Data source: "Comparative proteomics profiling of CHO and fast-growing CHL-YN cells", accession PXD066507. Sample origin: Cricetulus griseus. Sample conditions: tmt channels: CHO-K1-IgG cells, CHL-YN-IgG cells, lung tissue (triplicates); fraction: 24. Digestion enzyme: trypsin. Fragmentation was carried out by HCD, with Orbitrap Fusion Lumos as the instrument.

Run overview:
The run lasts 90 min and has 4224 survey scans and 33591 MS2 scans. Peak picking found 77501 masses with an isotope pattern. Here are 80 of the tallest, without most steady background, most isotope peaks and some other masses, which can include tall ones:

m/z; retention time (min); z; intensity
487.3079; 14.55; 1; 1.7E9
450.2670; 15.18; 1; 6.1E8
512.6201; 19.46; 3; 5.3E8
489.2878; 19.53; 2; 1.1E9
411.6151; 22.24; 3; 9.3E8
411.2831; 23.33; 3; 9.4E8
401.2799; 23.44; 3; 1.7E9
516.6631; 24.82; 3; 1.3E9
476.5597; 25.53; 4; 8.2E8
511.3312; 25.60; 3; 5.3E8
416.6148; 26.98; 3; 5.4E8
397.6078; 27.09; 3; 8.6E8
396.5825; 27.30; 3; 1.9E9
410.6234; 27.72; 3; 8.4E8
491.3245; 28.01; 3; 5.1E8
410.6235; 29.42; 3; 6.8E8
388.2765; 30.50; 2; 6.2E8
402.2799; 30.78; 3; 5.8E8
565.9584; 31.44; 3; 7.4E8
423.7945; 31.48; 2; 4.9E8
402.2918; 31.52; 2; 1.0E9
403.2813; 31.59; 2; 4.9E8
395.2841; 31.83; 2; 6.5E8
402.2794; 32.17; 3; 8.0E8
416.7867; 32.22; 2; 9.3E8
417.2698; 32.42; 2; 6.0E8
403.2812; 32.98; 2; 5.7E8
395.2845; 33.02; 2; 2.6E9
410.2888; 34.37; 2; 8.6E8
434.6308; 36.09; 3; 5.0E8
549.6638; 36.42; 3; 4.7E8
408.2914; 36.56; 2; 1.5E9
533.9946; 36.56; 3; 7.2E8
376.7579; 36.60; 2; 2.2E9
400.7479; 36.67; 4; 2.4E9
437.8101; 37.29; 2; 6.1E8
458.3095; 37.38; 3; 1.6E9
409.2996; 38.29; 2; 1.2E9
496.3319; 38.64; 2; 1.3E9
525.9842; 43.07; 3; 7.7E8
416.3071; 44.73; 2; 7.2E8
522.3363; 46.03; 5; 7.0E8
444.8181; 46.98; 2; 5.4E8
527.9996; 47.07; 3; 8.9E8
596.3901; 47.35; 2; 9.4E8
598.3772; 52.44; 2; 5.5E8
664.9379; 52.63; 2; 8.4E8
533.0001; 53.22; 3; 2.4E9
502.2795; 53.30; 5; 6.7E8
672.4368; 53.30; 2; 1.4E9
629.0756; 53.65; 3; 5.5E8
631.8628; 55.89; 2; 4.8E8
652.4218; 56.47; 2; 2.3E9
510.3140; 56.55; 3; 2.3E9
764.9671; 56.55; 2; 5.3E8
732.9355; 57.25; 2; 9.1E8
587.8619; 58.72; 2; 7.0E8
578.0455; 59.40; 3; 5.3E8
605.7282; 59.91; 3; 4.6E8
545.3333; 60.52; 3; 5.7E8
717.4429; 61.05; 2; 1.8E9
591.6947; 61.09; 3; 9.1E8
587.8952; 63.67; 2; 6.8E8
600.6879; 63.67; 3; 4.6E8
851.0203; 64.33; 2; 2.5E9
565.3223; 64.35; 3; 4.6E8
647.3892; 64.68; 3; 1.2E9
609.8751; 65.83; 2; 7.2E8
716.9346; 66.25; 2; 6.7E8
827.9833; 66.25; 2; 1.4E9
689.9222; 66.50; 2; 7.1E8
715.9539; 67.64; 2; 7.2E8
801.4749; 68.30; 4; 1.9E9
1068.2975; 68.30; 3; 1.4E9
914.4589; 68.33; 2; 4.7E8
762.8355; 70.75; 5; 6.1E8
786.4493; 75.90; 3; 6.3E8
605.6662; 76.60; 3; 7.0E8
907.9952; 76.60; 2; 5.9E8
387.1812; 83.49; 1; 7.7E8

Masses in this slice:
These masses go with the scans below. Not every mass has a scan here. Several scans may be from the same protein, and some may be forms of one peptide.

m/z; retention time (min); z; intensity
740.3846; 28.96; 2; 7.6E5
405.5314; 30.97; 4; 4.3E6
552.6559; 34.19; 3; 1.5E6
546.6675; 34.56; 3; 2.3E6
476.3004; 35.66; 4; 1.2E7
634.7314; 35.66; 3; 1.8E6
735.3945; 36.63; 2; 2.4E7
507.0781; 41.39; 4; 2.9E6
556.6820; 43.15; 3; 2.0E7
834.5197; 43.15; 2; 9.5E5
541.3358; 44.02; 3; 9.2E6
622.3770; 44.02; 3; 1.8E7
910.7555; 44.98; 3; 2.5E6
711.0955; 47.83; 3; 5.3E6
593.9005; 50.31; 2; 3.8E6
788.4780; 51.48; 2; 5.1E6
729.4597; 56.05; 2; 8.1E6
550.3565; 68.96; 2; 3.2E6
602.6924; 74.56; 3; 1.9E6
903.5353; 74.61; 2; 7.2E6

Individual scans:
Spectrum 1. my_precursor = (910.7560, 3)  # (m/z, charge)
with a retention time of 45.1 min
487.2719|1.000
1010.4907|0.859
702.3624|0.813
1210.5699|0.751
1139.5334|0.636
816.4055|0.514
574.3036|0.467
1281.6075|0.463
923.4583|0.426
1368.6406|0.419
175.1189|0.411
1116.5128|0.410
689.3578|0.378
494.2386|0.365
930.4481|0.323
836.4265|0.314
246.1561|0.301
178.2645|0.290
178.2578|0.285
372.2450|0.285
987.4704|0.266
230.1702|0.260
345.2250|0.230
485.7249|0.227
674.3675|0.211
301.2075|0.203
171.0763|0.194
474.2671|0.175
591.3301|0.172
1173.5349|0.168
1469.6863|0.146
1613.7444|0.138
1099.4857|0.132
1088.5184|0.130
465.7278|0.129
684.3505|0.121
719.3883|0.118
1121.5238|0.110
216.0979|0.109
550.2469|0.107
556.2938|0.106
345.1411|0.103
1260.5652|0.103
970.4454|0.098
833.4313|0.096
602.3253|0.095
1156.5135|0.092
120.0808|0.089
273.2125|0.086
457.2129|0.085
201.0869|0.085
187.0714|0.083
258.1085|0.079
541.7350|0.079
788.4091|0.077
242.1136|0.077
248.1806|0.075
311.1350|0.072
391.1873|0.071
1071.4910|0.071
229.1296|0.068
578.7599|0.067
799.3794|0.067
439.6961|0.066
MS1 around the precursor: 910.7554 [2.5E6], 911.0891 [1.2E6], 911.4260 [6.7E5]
Peak annotations: no assignments
Leading candidate: unknown
Some peaks fit a peptide that may have been co-isolated: [TMT6plex]-AADSQNNGEGSTSAAESSFSQEVAR, 3+, precursor 910.42. Ions: y1 175.1189, y2 246.1561, y3 345.2250, b2 372.2450, y4 474.2671, b3 487.2719, b4 574.3036, y5 602.3253, y6 689.3578, b5 702.3624, b6 816.4055, y7 836.4265, y8 923.4583, b7 930.4481, b8 987.4704, y9 1010.4907, b9 1116.5128, y10 1139.5334, b10 1173.5349, y11 1210.5699, b11 1260.5652, y12 1281.6075, y13 1368.6406, y14 1469.6863, y16 1613.7444

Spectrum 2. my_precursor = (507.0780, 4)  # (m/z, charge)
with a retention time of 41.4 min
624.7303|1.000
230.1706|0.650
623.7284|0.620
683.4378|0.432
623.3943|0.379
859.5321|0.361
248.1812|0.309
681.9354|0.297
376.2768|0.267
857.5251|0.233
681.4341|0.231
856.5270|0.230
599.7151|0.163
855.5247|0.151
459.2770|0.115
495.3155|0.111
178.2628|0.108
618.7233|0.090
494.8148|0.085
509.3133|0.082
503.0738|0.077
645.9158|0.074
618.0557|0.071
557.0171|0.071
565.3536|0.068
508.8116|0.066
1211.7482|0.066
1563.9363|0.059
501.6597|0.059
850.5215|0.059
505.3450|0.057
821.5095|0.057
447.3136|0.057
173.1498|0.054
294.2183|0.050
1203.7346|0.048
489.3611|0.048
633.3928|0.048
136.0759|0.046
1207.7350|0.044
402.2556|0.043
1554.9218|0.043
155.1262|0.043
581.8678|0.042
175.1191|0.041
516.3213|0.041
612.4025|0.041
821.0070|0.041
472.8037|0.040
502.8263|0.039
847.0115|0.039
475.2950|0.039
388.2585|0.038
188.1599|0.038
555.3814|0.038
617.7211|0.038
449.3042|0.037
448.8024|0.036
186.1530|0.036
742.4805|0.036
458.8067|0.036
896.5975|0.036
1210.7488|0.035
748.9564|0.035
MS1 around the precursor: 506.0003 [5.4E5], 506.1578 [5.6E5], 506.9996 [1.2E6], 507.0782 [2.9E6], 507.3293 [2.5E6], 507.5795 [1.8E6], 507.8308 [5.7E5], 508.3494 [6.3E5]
Peak annotations:
m/z 136.0759: imm Y
m/z 230.1706: intact tag
m/z 376.2768: y1
m/z 402.2556: b3++
m/z 448.8024: y3++
m/z 449.3042: y3++ iso1
m/z 459.2770: b4++
m/z 502.8263: parent-NH3++++
m/z 503.0738: parent-NH3++++ iso1
m/z 505.3450: y4++
m/z 508.8116: b5++
m/z 509.3133: b5++ iso1
m/z 565.3536: b6++
m/z 896.5975: y3
Leading candidate: [TMT6plex]-SK[TMT6plex]ENVLYK[TMT6plex]K[TMT6plex]
Confidence in the match: 0.90

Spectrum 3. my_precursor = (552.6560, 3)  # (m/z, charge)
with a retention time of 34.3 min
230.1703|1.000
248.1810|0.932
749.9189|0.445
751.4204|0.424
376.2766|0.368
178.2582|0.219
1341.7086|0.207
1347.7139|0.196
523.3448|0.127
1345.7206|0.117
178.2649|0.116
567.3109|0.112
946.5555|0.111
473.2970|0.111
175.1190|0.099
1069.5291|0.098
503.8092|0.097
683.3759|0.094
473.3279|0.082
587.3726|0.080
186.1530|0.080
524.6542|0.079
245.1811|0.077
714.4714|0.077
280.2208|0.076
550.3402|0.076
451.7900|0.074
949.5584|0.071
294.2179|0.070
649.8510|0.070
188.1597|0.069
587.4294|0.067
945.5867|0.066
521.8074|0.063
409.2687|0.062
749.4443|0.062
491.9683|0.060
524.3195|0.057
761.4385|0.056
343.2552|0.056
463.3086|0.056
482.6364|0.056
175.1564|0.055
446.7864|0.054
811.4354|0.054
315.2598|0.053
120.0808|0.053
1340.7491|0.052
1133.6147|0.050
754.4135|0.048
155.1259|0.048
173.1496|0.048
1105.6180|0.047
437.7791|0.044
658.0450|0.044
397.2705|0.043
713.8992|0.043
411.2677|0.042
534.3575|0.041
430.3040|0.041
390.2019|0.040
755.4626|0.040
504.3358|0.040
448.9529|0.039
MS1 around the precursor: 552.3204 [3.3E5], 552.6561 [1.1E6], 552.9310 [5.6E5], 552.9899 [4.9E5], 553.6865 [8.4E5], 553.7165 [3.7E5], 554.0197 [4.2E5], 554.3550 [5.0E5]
Peak annotations:
m/z 120.0808: imm F
m/z 230.1703: intact tag
m/z 294.2179: b1++
m/z 376.2766: y1
m/z 523.3448: y2
m/z 567.3109: b8++
m/z 587.4294: b1
m/z 683.3759: y3
m/z 754.4135: y4
m/z 811.4354: y5
m/z 1069.5291: y9
m/z 1105.6180: a8
m/z 1133.6147: b8
Leading candidate: [TMT6plex]-K[TMT6plex]GGGSGAC[Carbamidomethyl]FK[TMT6plex]
Confidence in the match: 0.99

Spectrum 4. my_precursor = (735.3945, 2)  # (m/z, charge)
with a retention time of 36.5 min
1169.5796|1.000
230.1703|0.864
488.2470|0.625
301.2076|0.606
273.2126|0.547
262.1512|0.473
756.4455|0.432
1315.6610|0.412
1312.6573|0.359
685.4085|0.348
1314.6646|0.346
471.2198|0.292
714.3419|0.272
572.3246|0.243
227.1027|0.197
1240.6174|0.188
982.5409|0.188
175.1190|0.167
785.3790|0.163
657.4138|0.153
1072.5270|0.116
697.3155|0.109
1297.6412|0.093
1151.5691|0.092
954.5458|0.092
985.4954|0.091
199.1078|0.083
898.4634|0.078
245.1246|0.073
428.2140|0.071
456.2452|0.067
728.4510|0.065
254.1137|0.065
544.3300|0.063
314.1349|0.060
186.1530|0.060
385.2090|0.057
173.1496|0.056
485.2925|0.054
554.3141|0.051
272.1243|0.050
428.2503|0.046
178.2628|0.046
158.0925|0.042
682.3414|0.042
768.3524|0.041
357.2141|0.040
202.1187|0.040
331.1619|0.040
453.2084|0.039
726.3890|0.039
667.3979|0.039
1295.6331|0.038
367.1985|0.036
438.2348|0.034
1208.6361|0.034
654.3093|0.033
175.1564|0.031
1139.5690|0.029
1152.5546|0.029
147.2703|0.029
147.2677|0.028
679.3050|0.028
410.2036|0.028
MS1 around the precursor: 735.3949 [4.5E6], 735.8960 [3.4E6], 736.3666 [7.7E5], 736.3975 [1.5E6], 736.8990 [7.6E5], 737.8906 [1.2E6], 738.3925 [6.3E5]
Peak annotations:
m/z 158.0925: y1-NH3
m/z 175.1190: y1
m/z 199.1078: PE-CO internal
m/z 227.1027: PE internal
m/z 230.1703: intact tag
m/z 245.1246: y2-NH3
m/z 254.1137: PSS-H2O internal
m/z 262.1512: y2
m/z 272.1243: PSS internal
m/z 273.2126: a1
m/z 301.2076: b1
m/z 314.1349: PES internal
m/z 385.2090: PSSL internal
m/z 456.2452: PSSLA internal
m/z 471.2198: y4-NH3
m/z 485.2925: b3
m/z 488.2470: y4
m/z 544.3300: a4
m/z 554.3141: b4-H2O
m/z 572.3246: b4
m/z 657.4138: a5
m/z 667.3979: b5-H2O
m/z 685.4085: b5
m/z 697.3155: y6-NH3
m/z 714.3419: y6
m/z 726.3890: parent-H2O++
m/z 728.4510: a6
m/z 756.4455: b6
m/z 768.3524: y7-NH3
m/z 785.3790: y7
m/z 898.4634: y8
m/z 954.5458: a8
m/z 982.5409: b8
m/z 985.4954: y9
m/z 1072.5270: y10
m/z 1151.5691: y11-H2O
m/z 1152.5546: y11-NH3
m/z 1169.5796: y11
m/z 1208.6361: b10
Leading candidate: [TMT6plex]-APSSLAPEPESR
Confidence in the match: 0.99

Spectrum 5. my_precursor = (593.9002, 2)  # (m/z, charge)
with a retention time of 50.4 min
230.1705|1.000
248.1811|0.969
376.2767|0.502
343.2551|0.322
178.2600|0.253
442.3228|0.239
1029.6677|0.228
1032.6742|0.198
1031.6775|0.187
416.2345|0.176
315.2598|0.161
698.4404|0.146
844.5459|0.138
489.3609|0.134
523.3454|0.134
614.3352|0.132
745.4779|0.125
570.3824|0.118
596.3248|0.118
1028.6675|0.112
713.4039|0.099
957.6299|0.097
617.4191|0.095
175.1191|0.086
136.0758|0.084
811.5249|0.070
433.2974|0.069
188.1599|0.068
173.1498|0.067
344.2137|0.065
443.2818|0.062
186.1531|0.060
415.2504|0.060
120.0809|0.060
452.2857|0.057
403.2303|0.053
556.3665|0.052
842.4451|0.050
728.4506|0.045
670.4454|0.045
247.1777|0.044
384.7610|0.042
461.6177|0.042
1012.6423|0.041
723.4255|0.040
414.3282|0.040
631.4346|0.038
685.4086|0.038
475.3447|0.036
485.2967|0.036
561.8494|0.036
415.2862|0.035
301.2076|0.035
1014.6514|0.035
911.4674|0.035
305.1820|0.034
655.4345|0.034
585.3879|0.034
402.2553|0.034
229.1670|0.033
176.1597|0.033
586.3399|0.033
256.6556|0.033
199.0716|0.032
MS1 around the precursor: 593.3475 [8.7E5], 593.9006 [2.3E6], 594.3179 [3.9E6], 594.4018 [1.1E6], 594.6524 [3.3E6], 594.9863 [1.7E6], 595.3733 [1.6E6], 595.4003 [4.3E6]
Peak annotations:
m/z 230.1705: intact tag
m/z 344.2137: b1
m/z 376.2767: y1
m/z 415.2862: a2
m/z 433.2974: y2
m/z 443.2818: b2
m/z 556.3665: b3
m/z 585.3879: parent-NH3++
m/z 631.4346: y4
m/z 655.4345: b4
m/z 811.5249: b6
Leading candidate: [TMT6plex]-NVLVVGK[TMT6plex]
Confidence in the match: 0.90

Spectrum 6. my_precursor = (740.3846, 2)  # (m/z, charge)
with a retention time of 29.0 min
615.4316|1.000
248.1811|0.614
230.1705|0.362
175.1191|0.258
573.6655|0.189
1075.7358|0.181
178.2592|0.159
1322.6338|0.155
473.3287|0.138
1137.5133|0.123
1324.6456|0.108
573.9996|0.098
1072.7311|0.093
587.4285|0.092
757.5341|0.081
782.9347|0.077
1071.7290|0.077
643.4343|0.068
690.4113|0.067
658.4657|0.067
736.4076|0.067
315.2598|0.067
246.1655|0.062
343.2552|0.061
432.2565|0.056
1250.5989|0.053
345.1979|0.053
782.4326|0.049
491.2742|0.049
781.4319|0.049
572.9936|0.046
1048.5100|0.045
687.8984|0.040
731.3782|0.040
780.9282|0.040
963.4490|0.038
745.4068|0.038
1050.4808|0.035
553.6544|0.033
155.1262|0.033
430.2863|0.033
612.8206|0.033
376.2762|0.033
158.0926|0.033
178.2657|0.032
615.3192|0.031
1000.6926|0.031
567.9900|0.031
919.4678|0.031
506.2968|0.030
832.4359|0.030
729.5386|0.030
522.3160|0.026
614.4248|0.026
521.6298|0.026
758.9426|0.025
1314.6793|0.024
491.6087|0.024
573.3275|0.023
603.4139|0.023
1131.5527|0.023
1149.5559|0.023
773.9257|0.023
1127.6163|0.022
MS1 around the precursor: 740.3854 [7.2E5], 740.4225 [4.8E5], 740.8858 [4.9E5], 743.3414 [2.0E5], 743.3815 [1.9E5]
Peak annotations:
m/z 158.0926: y1-NH3
m/z 175.1191: y1
m/z 230.1705: intact tag
m/z 315.2598: a1
m/z 343.2552: b1
m/z 430.2863: b2
m/z 432.2565: y4
m/z 731.3782: parent-H2O++
m/z 745.4068: b7
m/z 832.4359: b8
m/z 919.4678: b9
m/z 963.4490: y11
m/z 1048.5100: b10
m/z 1050.4808: y12
m/z 1131.5527: b11-H2O
m/z 1137.5133: y13
m/z 1149.5559: b11
Leading candidate: [TMT6plex]-LSSGGGGSSETVGR
Confidence in the match: 0.99

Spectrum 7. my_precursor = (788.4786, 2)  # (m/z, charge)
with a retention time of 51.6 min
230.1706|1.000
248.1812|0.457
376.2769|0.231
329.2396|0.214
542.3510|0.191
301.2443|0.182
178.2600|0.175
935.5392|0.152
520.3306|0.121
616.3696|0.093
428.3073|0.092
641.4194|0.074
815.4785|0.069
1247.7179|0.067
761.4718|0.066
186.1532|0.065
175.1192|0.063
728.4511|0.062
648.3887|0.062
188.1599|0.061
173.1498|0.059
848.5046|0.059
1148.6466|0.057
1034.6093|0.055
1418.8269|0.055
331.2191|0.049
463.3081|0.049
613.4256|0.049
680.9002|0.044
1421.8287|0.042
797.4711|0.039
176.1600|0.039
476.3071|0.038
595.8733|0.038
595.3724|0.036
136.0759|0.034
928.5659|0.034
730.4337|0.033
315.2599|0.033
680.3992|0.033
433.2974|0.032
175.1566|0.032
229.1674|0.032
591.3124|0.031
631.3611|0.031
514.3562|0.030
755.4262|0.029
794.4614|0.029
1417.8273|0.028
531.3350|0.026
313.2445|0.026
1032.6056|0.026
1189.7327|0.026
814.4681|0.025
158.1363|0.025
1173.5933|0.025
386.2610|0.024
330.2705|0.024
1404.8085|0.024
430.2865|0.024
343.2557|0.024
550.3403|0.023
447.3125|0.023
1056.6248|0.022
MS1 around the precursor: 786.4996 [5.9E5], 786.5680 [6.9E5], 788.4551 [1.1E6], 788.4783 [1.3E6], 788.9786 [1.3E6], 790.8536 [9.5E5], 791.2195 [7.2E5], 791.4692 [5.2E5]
Peak annotations:
m/z 230.1706: intact tag
m/z 301.2443: a1
m/z 329.2396: b1
m/z 376.2769: y1
m/z 428.3073: b2
m/z 463.3081: y2
m/z 514.3562: a3
m/z 520.3306: y3
m/z 542.3510: b3
m/z 613.4256: a4
m/z 631.3611: y4-NH3
m/z 641.4194: b4
m/z 648.3887: y4
m/z 728.4511: b5
m/z 761.4718: y5
m/z 797.4711: b6-H2O
m/z 815.4785: b6
m/z 848.5046: y6
m/z 928.5659: b7
m/z 935.5392: y7
m/z 1034.6093: y8
m/z 1056.6248: b8
m/z 1148.6466: y9
m/z 1247.7179: y10
Leading candidate: [TMT6plex]-VVNVSSLQGSK[TMT6plex]
Confidence in the match: 0.99

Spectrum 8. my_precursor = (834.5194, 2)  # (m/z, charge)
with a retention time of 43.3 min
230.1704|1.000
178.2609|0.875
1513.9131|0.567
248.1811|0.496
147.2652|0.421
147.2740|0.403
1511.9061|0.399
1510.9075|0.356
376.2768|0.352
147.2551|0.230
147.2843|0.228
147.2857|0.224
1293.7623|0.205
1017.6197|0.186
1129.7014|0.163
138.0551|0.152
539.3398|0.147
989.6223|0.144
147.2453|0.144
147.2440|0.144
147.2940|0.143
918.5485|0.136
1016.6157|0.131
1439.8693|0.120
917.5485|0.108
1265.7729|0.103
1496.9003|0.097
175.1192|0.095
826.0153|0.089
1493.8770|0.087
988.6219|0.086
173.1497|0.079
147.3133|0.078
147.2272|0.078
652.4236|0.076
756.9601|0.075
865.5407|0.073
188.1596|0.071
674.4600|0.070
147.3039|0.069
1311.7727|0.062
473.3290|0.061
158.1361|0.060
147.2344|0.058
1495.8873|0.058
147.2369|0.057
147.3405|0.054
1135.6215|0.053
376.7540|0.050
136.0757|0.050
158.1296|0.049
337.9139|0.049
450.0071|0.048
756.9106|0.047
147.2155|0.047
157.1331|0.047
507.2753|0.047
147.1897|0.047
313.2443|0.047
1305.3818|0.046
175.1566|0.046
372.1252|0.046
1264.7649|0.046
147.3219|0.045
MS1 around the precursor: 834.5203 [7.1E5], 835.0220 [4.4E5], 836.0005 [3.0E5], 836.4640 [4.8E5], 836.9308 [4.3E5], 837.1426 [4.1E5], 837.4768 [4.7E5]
Peak annotations:
m/z 136.0757: imm Y
m/z 230.1704: intact tag
m/z 376.2768: y1
m/z 539.3398: y2
m/z 652.4236: y3
m/z 674.4600: b2
m/z 865.5407: y5
m/z 917.5485: b4
m/z 988.6219: a5
m/z 1016.6157: b5
m/z 1129.7014: b6
Leading candidate: [TMT6plex]-SK[TMT6plex]ENVLYK[TMT6plex]
Confidence in the match: 0.90

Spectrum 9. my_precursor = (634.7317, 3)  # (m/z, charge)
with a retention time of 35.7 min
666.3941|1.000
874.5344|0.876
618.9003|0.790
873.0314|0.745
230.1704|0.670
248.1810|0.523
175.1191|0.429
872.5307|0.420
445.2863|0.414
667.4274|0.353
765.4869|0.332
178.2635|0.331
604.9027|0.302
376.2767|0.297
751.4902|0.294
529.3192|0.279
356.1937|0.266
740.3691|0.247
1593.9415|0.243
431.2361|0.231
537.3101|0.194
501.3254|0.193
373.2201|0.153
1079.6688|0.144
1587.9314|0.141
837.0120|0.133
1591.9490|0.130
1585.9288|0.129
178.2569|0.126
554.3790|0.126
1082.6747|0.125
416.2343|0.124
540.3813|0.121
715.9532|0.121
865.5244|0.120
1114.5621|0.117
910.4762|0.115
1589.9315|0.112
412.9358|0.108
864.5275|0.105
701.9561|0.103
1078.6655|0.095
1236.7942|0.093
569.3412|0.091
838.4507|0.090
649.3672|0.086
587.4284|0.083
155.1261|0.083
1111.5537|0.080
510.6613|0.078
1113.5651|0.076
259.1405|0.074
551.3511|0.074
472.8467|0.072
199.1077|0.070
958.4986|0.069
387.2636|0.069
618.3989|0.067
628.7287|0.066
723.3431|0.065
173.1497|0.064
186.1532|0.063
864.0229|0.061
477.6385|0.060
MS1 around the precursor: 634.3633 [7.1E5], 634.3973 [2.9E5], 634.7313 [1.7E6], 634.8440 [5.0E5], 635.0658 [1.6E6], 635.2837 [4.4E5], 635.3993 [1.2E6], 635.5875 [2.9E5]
Peak annotations:
m/z 175.1191: y1
m/z 230.1704: intact tag
m/z 259.1405: y2-NH3
m/z 356.1937: y3-NH3
m/z 373.2201: y3
m/z 472.8467: b2++
m/z 554.3790: b3++
m/z 569.3412: y5
m/z 587.4284: b1
m/z 618.9003: b4++
m/z 628.7287: parent-H2O+++
m/z 649.3672: y6-NH3
m/z 666.3941: y6
m/z 667.4274: b5++
m/z 715.9532: b6++
m/z 765.4869: b7++
m/z 958.4986: y8
m/z 1236.7942: b4
Leading candidate: [TMT6plex]-K[TMT6plex]K[TMT6plex]YEPPVPTR
Confidence in the match: 0.99

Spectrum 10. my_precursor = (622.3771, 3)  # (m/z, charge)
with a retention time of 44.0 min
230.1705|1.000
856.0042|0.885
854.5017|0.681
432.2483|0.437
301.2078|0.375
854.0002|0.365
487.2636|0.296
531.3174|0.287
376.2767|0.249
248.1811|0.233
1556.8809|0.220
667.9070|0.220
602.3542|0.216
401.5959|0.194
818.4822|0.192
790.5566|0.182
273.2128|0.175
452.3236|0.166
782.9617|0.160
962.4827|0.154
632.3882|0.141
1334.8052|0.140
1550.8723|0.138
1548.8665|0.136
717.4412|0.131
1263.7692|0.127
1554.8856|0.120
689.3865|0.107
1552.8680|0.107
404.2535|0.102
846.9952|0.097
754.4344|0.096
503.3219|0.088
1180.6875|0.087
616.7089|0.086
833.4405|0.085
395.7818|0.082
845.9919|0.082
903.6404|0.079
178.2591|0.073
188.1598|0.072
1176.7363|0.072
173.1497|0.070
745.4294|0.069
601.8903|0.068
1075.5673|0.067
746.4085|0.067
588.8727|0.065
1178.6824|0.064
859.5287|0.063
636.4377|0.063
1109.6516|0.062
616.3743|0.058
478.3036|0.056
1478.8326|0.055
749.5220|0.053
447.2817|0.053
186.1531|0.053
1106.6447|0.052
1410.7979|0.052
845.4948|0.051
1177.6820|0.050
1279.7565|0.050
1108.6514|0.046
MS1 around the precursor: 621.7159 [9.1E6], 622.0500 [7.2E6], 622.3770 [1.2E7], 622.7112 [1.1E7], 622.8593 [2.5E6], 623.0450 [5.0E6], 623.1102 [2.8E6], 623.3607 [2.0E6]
Peak annotations:
m/z 230.1705: intact tag
m/z 273.2128: a1
m/z 301.2078: b1
m/z 376.2767: y1
m/z 395.7818: y3++
m/z 404.2535: a2
m/z 432.2483: b2
m/z 452.3236: y4++
m/z 503.3219: a3
m/z 531.3174: b3
m/z 588.8727: y7++
m/z 602.3542: b4
m/z 616.3743: parent-H2O+++
m/z 616.7089: parent-H2O+++ iso1
m/z 632.3882: y8++
m/z 667.9070: y9++
m/z 689.3865: b5
m/z 717.4412: y10++
m/z 745.4294: b11++
m/z 746.4085: b6
m/z 782.9617: y11++
m/z 790.5566: y3
m/z 833.4405: b7
m/z 903.6404: y4
m/z 962.4827: b8
m/z 1075.5673: b9
m/z 1176.7363: y7
m/z 1263.7692: y8
m/z 1334.8052: y9
Leading candidate: [TMT6plex]-AMVASGSELGK[TMT6plex]K[TMT6plex]
Confidence in the match: 0.99

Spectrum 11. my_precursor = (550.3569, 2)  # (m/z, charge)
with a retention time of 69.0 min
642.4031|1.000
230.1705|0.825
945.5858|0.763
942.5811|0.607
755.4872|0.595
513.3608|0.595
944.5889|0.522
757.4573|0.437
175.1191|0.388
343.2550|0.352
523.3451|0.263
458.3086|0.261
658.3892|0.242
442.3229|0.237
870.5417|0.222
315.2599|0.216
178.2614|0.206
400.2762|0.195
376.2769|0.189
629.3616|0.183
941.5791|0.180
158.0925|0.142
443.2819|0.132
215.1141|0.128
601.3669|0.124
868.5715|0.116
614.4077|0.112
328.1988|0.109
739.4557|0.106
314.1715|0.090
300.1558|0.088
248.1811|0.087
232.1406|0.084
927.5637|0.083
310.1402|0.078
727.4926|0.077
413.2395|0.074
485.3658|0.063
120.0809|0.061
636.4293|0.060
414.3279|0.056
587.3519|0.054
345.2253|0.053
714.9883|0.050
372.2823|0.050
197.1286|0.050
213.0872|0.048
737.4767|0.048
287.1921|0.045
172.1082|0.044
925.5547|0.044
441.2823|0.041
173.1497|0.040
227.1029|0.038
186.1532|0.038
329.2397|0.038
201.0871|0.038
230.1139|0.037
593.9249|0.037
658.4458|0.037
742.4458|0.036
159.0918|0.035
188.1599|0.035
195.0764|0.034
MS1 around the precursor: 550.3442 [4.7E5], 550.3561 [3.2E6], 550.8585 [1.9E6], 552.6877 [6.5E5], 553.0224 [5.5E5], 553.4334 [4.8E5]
Peak annotations:
m/z 158.0925: y1-NH3
m/z 175.1191: y1
m/z 201.0871: AE internal
m/z 215.1141: y2-NH3
m/z 230.1705: intact tag
m/z 232.1406: y2
m/z 300.1558: VAE internal
m/z 314.1715: AEL internal
m/z 315.2599: a1
m/z 328.1988: y3-NH3
m/z 343.2550: b1
m/z 345.2253: y3
m/z 413.2395: VAEL internal
m/z 414.3279: a2
m/z 441.2823: y4-NH3
m/z 442.3229: b2
m/z 458.3086: y4
m/z 485.3658: a3
m/z 513.3608: b3
m/z 587.3519: y5
m/z 614.4077: a4
m/z 642.4031: b4
m/z 658.3892: y6
m/z 727.4926: a5
m/z 737.4767: b5-H2O
m/z 755.4872: b5
m/z 757.4573: y7
m/z 868.5715: b6
Leading candidate: [TMT6plex]-LVAELLGR
Confidence in the match: 0.99

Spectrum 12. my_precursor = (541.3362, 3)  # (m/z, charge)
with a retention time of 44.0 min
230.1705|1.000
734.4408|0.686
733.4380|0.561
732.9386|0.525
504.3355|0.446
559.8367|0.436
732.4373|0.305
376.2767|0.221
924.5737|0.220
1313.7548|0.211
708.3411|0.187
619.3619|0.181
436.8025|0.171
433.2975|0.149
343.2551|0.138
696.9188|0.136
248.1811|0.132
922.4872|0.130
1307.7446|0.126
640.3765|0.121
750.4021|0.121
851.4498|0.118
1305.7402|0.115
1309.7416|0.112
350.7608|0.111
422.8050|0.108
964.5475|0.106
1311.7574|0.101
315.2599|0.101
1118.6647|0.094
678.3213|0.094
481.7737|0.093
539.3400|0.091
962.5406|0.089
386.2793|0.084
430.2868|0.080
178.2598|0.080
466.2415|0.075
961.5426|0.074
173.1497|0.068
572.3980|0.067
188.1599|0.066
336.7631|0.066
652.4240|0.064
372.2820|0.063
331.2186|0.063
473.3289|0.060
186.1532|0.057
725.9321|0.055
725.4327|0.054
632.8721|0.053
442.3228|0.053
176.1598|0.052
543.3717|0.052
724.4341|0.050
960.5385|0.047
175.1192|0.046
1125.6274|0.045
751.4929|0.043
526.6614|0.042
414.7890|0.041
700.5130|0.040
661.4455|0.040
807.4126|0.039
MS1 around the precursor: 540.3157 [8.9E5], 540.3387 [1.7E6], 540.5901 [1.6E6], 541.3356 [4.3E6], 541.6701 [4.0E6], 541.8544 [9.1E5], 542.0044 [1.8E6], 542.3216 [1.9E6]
Peak annotations:
m/z 230.1705: intact tag
m/z 315.2599: a1
m/z 343.2551: b1
m/z 350.7608: b2++
m/z 376.2767: y1
m/z 386.2793: b3++
m/z 433.2975: y2
m/z 436.8025: b4++
m/z 504.3355: y3
m/z 559.8367: b6++
m/z 619.3619: y4
m/z 640.3765: y8++
m/z 700.5130: b2
m/z 750.4021: y5
m/z 851.4498: y6
m/z 922.4872: y7
m/z 1118.6647: b6
Leading candidate: [TMT6plex]-LK[TMT6plex]ATMDAGK[TMT6plex]
Confidence in the match: 0.99

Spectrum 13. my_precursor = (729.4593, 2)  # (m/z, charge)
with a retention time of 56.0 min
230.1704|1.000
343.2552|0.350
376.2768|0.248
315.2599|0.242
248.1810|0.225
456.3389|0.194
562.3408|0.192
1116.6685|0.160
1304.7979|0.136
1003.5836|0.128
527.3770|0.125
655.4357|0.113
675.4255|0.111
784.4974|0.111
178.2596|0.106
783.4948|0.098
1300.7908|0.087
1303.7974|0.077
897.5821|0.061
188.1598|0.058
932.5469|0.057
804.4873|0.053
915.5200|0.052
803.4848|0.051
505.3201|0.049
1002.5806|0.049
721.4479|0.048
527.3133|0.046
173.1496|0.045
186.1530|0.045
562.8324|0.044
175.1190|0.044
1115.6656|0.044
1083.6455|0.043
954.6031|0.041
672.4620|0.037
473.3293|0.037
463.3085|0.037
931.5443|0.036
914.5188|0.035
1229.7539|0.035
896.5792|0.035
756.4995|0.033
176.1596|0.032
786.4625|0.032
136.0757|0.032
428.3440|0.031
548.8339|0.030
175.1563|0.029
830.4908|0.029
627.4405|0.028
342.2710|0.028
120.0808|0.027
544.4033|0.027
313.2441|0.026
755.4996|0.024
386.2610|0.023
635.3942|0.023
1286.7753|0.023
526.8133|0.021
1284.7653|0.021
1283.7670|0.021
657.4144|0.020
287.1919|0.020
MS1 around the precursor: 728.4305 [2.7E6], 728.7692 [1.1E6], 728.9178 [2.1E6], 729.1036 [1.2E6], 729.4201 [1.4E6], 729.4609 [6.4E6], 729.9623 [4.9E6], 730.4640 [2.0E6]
Peak annotations:
m/z 230.1704: intact tag
m/z 315.2599: a1
m/z 343.2552: b1
m/z 376.2768: y1
m/z 428.3440: a2
m/z 456.3389: b2
m/z 505.3201: y2
m/z 527.3770: b3
m/z 562.3408: y3
m/z 627.4405: a4
m/z 655.4357: b4
m/z 657.4144: y4-H2O
m/z 675.4255: y4
m/z 755.4996: a5
m/z 783.4948: b5
m/z 786.4625: y5-NH3
m/z 803.4848: y5
m/z 896.5792: b6
m/z 914.5188: y6-NH3
m/z 931.5443: y6
m/z 1002.5806: y7
m/z 1115.6656: y8
Leading candidate: [TMT6plex]-ILAQQLGEK[TMT6plex]
Confidence in the match: 0.99

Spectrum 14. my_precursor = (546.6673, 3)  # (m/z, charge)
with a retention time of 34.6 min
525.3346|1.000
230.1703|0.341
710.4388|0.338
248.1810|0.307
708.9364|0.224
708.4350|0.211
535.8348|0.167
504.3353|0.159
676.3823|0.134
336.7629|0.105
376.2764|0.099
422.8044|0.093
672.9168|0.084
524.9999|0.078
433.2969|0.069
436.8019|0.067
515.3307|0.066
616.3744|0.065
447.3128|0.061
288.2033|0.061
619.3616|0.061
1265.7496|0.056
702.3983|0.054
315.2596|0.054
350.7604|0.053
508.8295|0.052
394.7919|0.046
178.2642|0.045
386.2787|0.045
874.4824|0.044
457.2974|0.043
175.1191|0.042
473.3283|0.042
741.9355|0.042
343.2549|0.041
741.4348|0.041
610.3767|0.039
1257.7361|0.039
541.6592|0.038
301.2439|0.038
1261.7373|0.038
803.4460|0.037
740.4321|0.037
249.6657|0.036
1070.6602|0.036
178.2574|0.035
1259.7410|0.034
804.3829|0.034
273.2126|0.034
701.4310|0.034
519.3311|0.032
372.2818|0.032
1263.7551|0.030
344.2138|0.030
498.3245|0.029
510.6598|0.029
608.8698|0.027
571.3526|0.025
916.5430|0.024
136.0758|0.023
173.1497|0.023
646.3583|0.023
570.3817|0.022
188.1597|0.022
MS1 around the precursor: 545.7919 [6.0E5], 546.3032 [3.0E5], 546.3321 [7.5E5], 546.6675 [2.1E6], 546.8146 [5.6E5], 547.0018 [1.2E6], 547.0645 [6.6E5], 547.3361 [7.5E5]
Compared with scan 12, this peptide measures about 15.99 Da heavier. Shared peaks include that scan's b1, b2++, b3++, b4++, y1, y2, y3 and y4.
Peak annotations:
m/z 230.1703: intact tag
m/z 315.2596: a1
m/z 343.2549: b1
m/z 350.7604: b2++
m/z 376.2764: y1
m/z 386.2787: b3++
m/z 433.2969: y2
m/z 436.8019: b4++
m/z 504.3353: y3
m/z 525.3346: parent-CH4SO+++
m/z 619.3616: y4
m/z 702.3983: y5-CH4SO
m/z 803.4460: y6-CH4SO
m/z 874.4824: y7-CH4SO
m/z 1070.6602: b6-CH4SO
Leading candidate: [TMT6plex]-LK[TMT6plex]ATM[Oxidation]DAGK[TMT6plex]
Confidence in the match: 0.90

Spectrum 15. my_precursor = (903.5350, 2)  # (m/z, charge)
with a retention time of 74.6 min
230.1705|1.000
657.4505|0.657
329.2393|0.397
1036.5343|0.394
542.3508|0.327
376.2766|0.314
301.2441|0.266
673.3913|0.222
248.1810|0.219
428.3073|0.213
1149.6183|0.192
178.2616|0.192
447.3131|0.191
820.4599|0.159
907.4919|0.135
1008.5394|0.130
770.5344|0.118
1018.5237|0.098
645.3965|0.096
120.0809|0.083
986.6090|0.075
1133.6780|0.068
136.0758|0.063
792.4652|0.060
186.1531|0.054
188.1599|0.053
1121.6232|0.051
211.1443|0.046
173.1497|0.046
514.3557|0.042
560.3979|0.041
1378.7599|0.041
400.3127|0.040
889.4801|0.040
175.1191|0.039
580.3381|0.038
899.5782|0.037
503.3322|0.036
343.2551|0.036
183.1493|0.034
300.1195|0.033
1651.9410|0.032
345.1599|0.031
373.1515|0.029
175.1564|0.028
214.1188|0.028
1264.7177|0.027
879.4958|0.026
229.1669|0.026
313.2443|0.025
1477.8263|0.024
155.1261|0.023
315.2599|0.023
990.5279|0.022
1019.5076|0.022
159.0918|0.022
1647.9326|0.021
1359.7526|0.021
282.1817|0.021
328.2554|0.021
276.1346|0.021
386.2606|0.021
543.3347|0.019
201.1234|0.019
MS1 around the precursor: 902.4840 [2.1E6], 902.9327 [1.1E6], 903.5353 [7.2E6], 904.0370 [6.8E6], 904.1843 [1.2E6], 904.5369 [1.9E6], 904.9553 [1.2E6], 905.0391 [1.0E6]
Peak annotations:
m/z 120.0809: imm F
m/z 183.1493: LP-CO internal
m/z 211.1443: LP internal
m/z 214.1188: VN internal
m/z 230.1705: intact tag
m/z 282.1817: PLA internal
m/z 301.2441: a1
m/z 329.2393: b1
m/z 345.1599: VNM internal
m/z 376.2766: y1
m/z 400.3127: a2
m/z 428.3073: b2
m/z 447.3131: y2
m/z 514.3557: a3
m/z 542.3508: b3
m/z 560.3979: y3
m/z 645.3965: a4
m/z 657.4505: y4
m/z 673.3913: b4
m/z 770.5344: y5
m/z 792.4652: a5
m/z 820.4599: b5
m/z 879.4958: a6
m/z 889.4801: b6-H2O
m/z 899.5782: y6
m/z 907.4919: b6
m/z 986.6090: y7
m/z 1008.5394: a7
m/z 1018.5237: b7-H2O
m/z 1019.5076: b7-NH3
m/z 1036.5343: b7
m/z 1121.6232: a8
m/z 1133.6780: y8
m/z 1149.6183: b8
m/z 1264.7177: y9
m/z 1359.7526: b10
m/z 1378.7599: y10
m/z 1477.8263: y11
Leading candidate: [TMT6plex]-VVNMFSELPLAK[TMT6plex]
Confidence in the match: 0.99

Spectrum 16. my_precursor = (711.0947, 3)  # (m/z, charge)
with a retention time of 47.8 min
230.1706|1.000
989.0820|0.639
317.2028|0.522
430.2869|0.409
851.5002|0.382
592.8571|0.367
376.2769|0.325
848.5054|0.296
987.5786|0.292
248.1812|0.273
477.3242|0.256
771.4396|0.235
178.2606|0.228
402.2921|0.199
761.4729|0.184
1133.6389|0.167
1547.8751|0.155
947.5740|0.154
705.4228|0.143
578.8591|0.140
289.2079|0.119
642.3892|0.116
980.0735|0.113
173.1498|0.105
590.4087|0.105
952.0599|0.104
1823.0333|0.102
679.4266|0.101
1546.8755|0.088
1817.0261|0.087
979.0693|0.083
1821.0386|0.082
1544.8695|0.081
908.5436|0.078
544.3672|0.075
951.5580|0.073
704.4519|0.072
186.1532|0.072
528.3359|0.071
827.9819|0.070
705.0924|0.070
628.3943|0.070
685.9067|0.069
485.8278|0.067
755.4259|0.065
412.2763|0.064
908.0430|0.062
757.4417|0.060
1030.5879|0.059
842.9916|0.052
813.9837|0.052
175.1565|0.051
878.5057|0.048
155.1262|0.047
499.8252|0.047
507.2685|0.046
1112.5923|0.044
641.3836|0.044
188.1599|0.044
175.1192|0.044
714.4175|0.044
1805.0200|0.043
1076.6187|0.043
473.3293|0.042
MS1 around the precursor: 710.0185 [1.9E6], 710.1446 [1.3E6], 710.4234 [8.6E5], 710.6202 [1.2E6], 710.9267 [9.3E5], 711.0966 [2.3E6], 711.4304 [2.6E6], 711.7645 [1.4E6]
Peak annotations:
m/z 230.1706: intact tag
m/z 289.2079: a1
m/z 317.2028: b1
m/z 376.2769: y1
m/z 402.2921: a2
m/z 412.2763: b2-H2O
m/z 430.2869: b2
m/z 477.3242: y2
m/z 499.8252: b5++
m/z 528.3359: b6++
m/z 590.4087: y3
m/z 592.8571: b7++
m/z 641.3836: b4
m/z 642.3892: b8++
m/z 685.9067: b9++
m/z 704.4519: y4
m/z 705.0924: parent-H2O+++
m/z 705.4228: parent-NH3+++
m/z 714.4175: b10++
m/z 755.4259: PNK[TMT6plex]GE internal
m/z 761.4729: y5
m/z 771.4396: b11++
m/z 827.9819: b12++
m/z 842.9916: y12-NH3++
m/z 848.5054: y6
m/z 851.5002: y12++
m/z 878.5057: b13++
m/z 908.0430: y13++
m/z 908.5436: y13++ iso1
m/z 947.5740: y7
m/z 1076.6187: y8
m/z 1133.6389: y9
Leading candidate: [TMT6plex]-SLPNK[TMT6plex]GEVSGNLTK[TMT6plex]
Confidence in the match: 0.90
Lower-ranked matches: [TMT6plex]-SIPNK[TMT6plex]GEVSGNLTK[TMT6plex] - 0.05
These differ only by I and L, which have the same mass.

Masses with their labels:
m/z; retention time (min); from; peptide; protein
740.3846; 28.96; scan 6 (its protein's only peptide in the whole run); [TMT6plex]-LSSGGGGSSETVGR; Arhgef17 (rests on one peptide)
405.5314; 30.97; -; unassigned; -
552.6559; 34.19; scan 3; [TMT6plex]-K[TMT6plex]GGGSGAC[Carbamidomethyl]FK[TMT6plex]; gag
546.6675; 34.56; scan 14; [TMT6plex]-LK[TMT6plex]ATM[Oxidation]DAGK[TMT6plex]; Ak2
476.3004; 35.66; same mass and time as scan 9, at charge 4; [TMT6plex]-K[TMT6plex]K[TMT6plex]YEPPVPTR; Psmc1
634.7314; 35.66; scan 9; [TMT6plex]-K[TMT6plex]K[TMT6plex]YEPPVPTR; Psmc1
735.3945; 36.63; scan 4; [TMT6plex]-APSSLAPEPESR; Ak2
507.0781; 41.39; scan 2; [TMT6plex]-SK[TMT6plex]ENVLYK[TMT6plex]K[TMT6plex]; Psmc1
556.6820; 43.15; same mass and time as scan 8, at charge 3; [TMT6plex]-SK[TMT6plex]ENVLYK[TMT6plex]; Psmc1
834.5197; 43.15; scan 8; [TMT6plex]-SK[TMT6plex]ENVLYK[TMT6plex]; Psmc1
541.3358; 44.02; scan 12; [TMT6plex]-LK[TMT6plex]ATMDAGK[TMT6plex]; Ak2
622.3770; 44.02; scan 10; [TMT6plex]-AMVASGSELGK[TMT6plex]K[TMT6plex]; Ak2
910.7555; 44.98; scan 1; unassigned; -
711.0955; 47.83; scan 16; [TMT6plex]-SLPNK[TMT6plex]GEVSGNLTK[TMT6plex]; gag
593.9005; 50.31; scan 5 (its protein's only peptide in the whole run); [TMT6plex]-NVLVVGK[TMT6plex]; SH3 domain-binding protein 4 (A0A061IEW3) (rests on one peptide)
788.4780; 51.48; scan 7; [TMT6plex]-VVNVSSLQGSK[TMT6plex]; CHO-CR
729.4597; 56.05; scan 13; [TMT6plex]-ILAQQLGEK[TMT6plex]; CHO-CR
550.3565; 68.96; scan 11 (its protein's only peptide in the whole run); [TMT6plex]-LVAELLGR; LOW QUALITY PROTEIN: A-kinase anchor protein 17A-like (A0A9J7GQX7) (rests on one peptide)
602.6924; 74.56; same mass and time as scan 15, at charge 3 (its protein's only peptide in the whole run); [TMT6plex]-VVNMFSELPLAK[TMT6plex]; Mrps33 (rests on one peptide)
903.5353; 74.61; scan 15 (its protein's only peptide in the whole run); [TMT6plex]-VVNMFSELPLAK[TMT6plex]; Mrps33 (rests on one peptide)

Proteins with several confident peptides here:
- Scans 2, 8 and 9: 3 peptides of 26S proteasome regulatory subunit 4 (Psmc1, A0A3L7HI87). These scans cover residues 23-32 and 422-430 of its 440 residues.
- Scans 3 and 16: 2 peptides of Gag polyprotein (gag, A0A7T1TE35). These scans cover residues 364-377 and 464-473 of its 596 residues.
- Scans 4, 10, 12 and 14: 3 peptides of Adenylate kinase 2, mitochondrial (Ak2, A0A9J7FF76). These scans cover residues 2-13 and 52-72 of its 239 residues.
- Scans 7 and 13: 2 peptides of Carbonyl reductase (NADPH) (CHO-CR, Q9JJN7). These scans cover residues 135-145 and 207-215 of its 277 residues.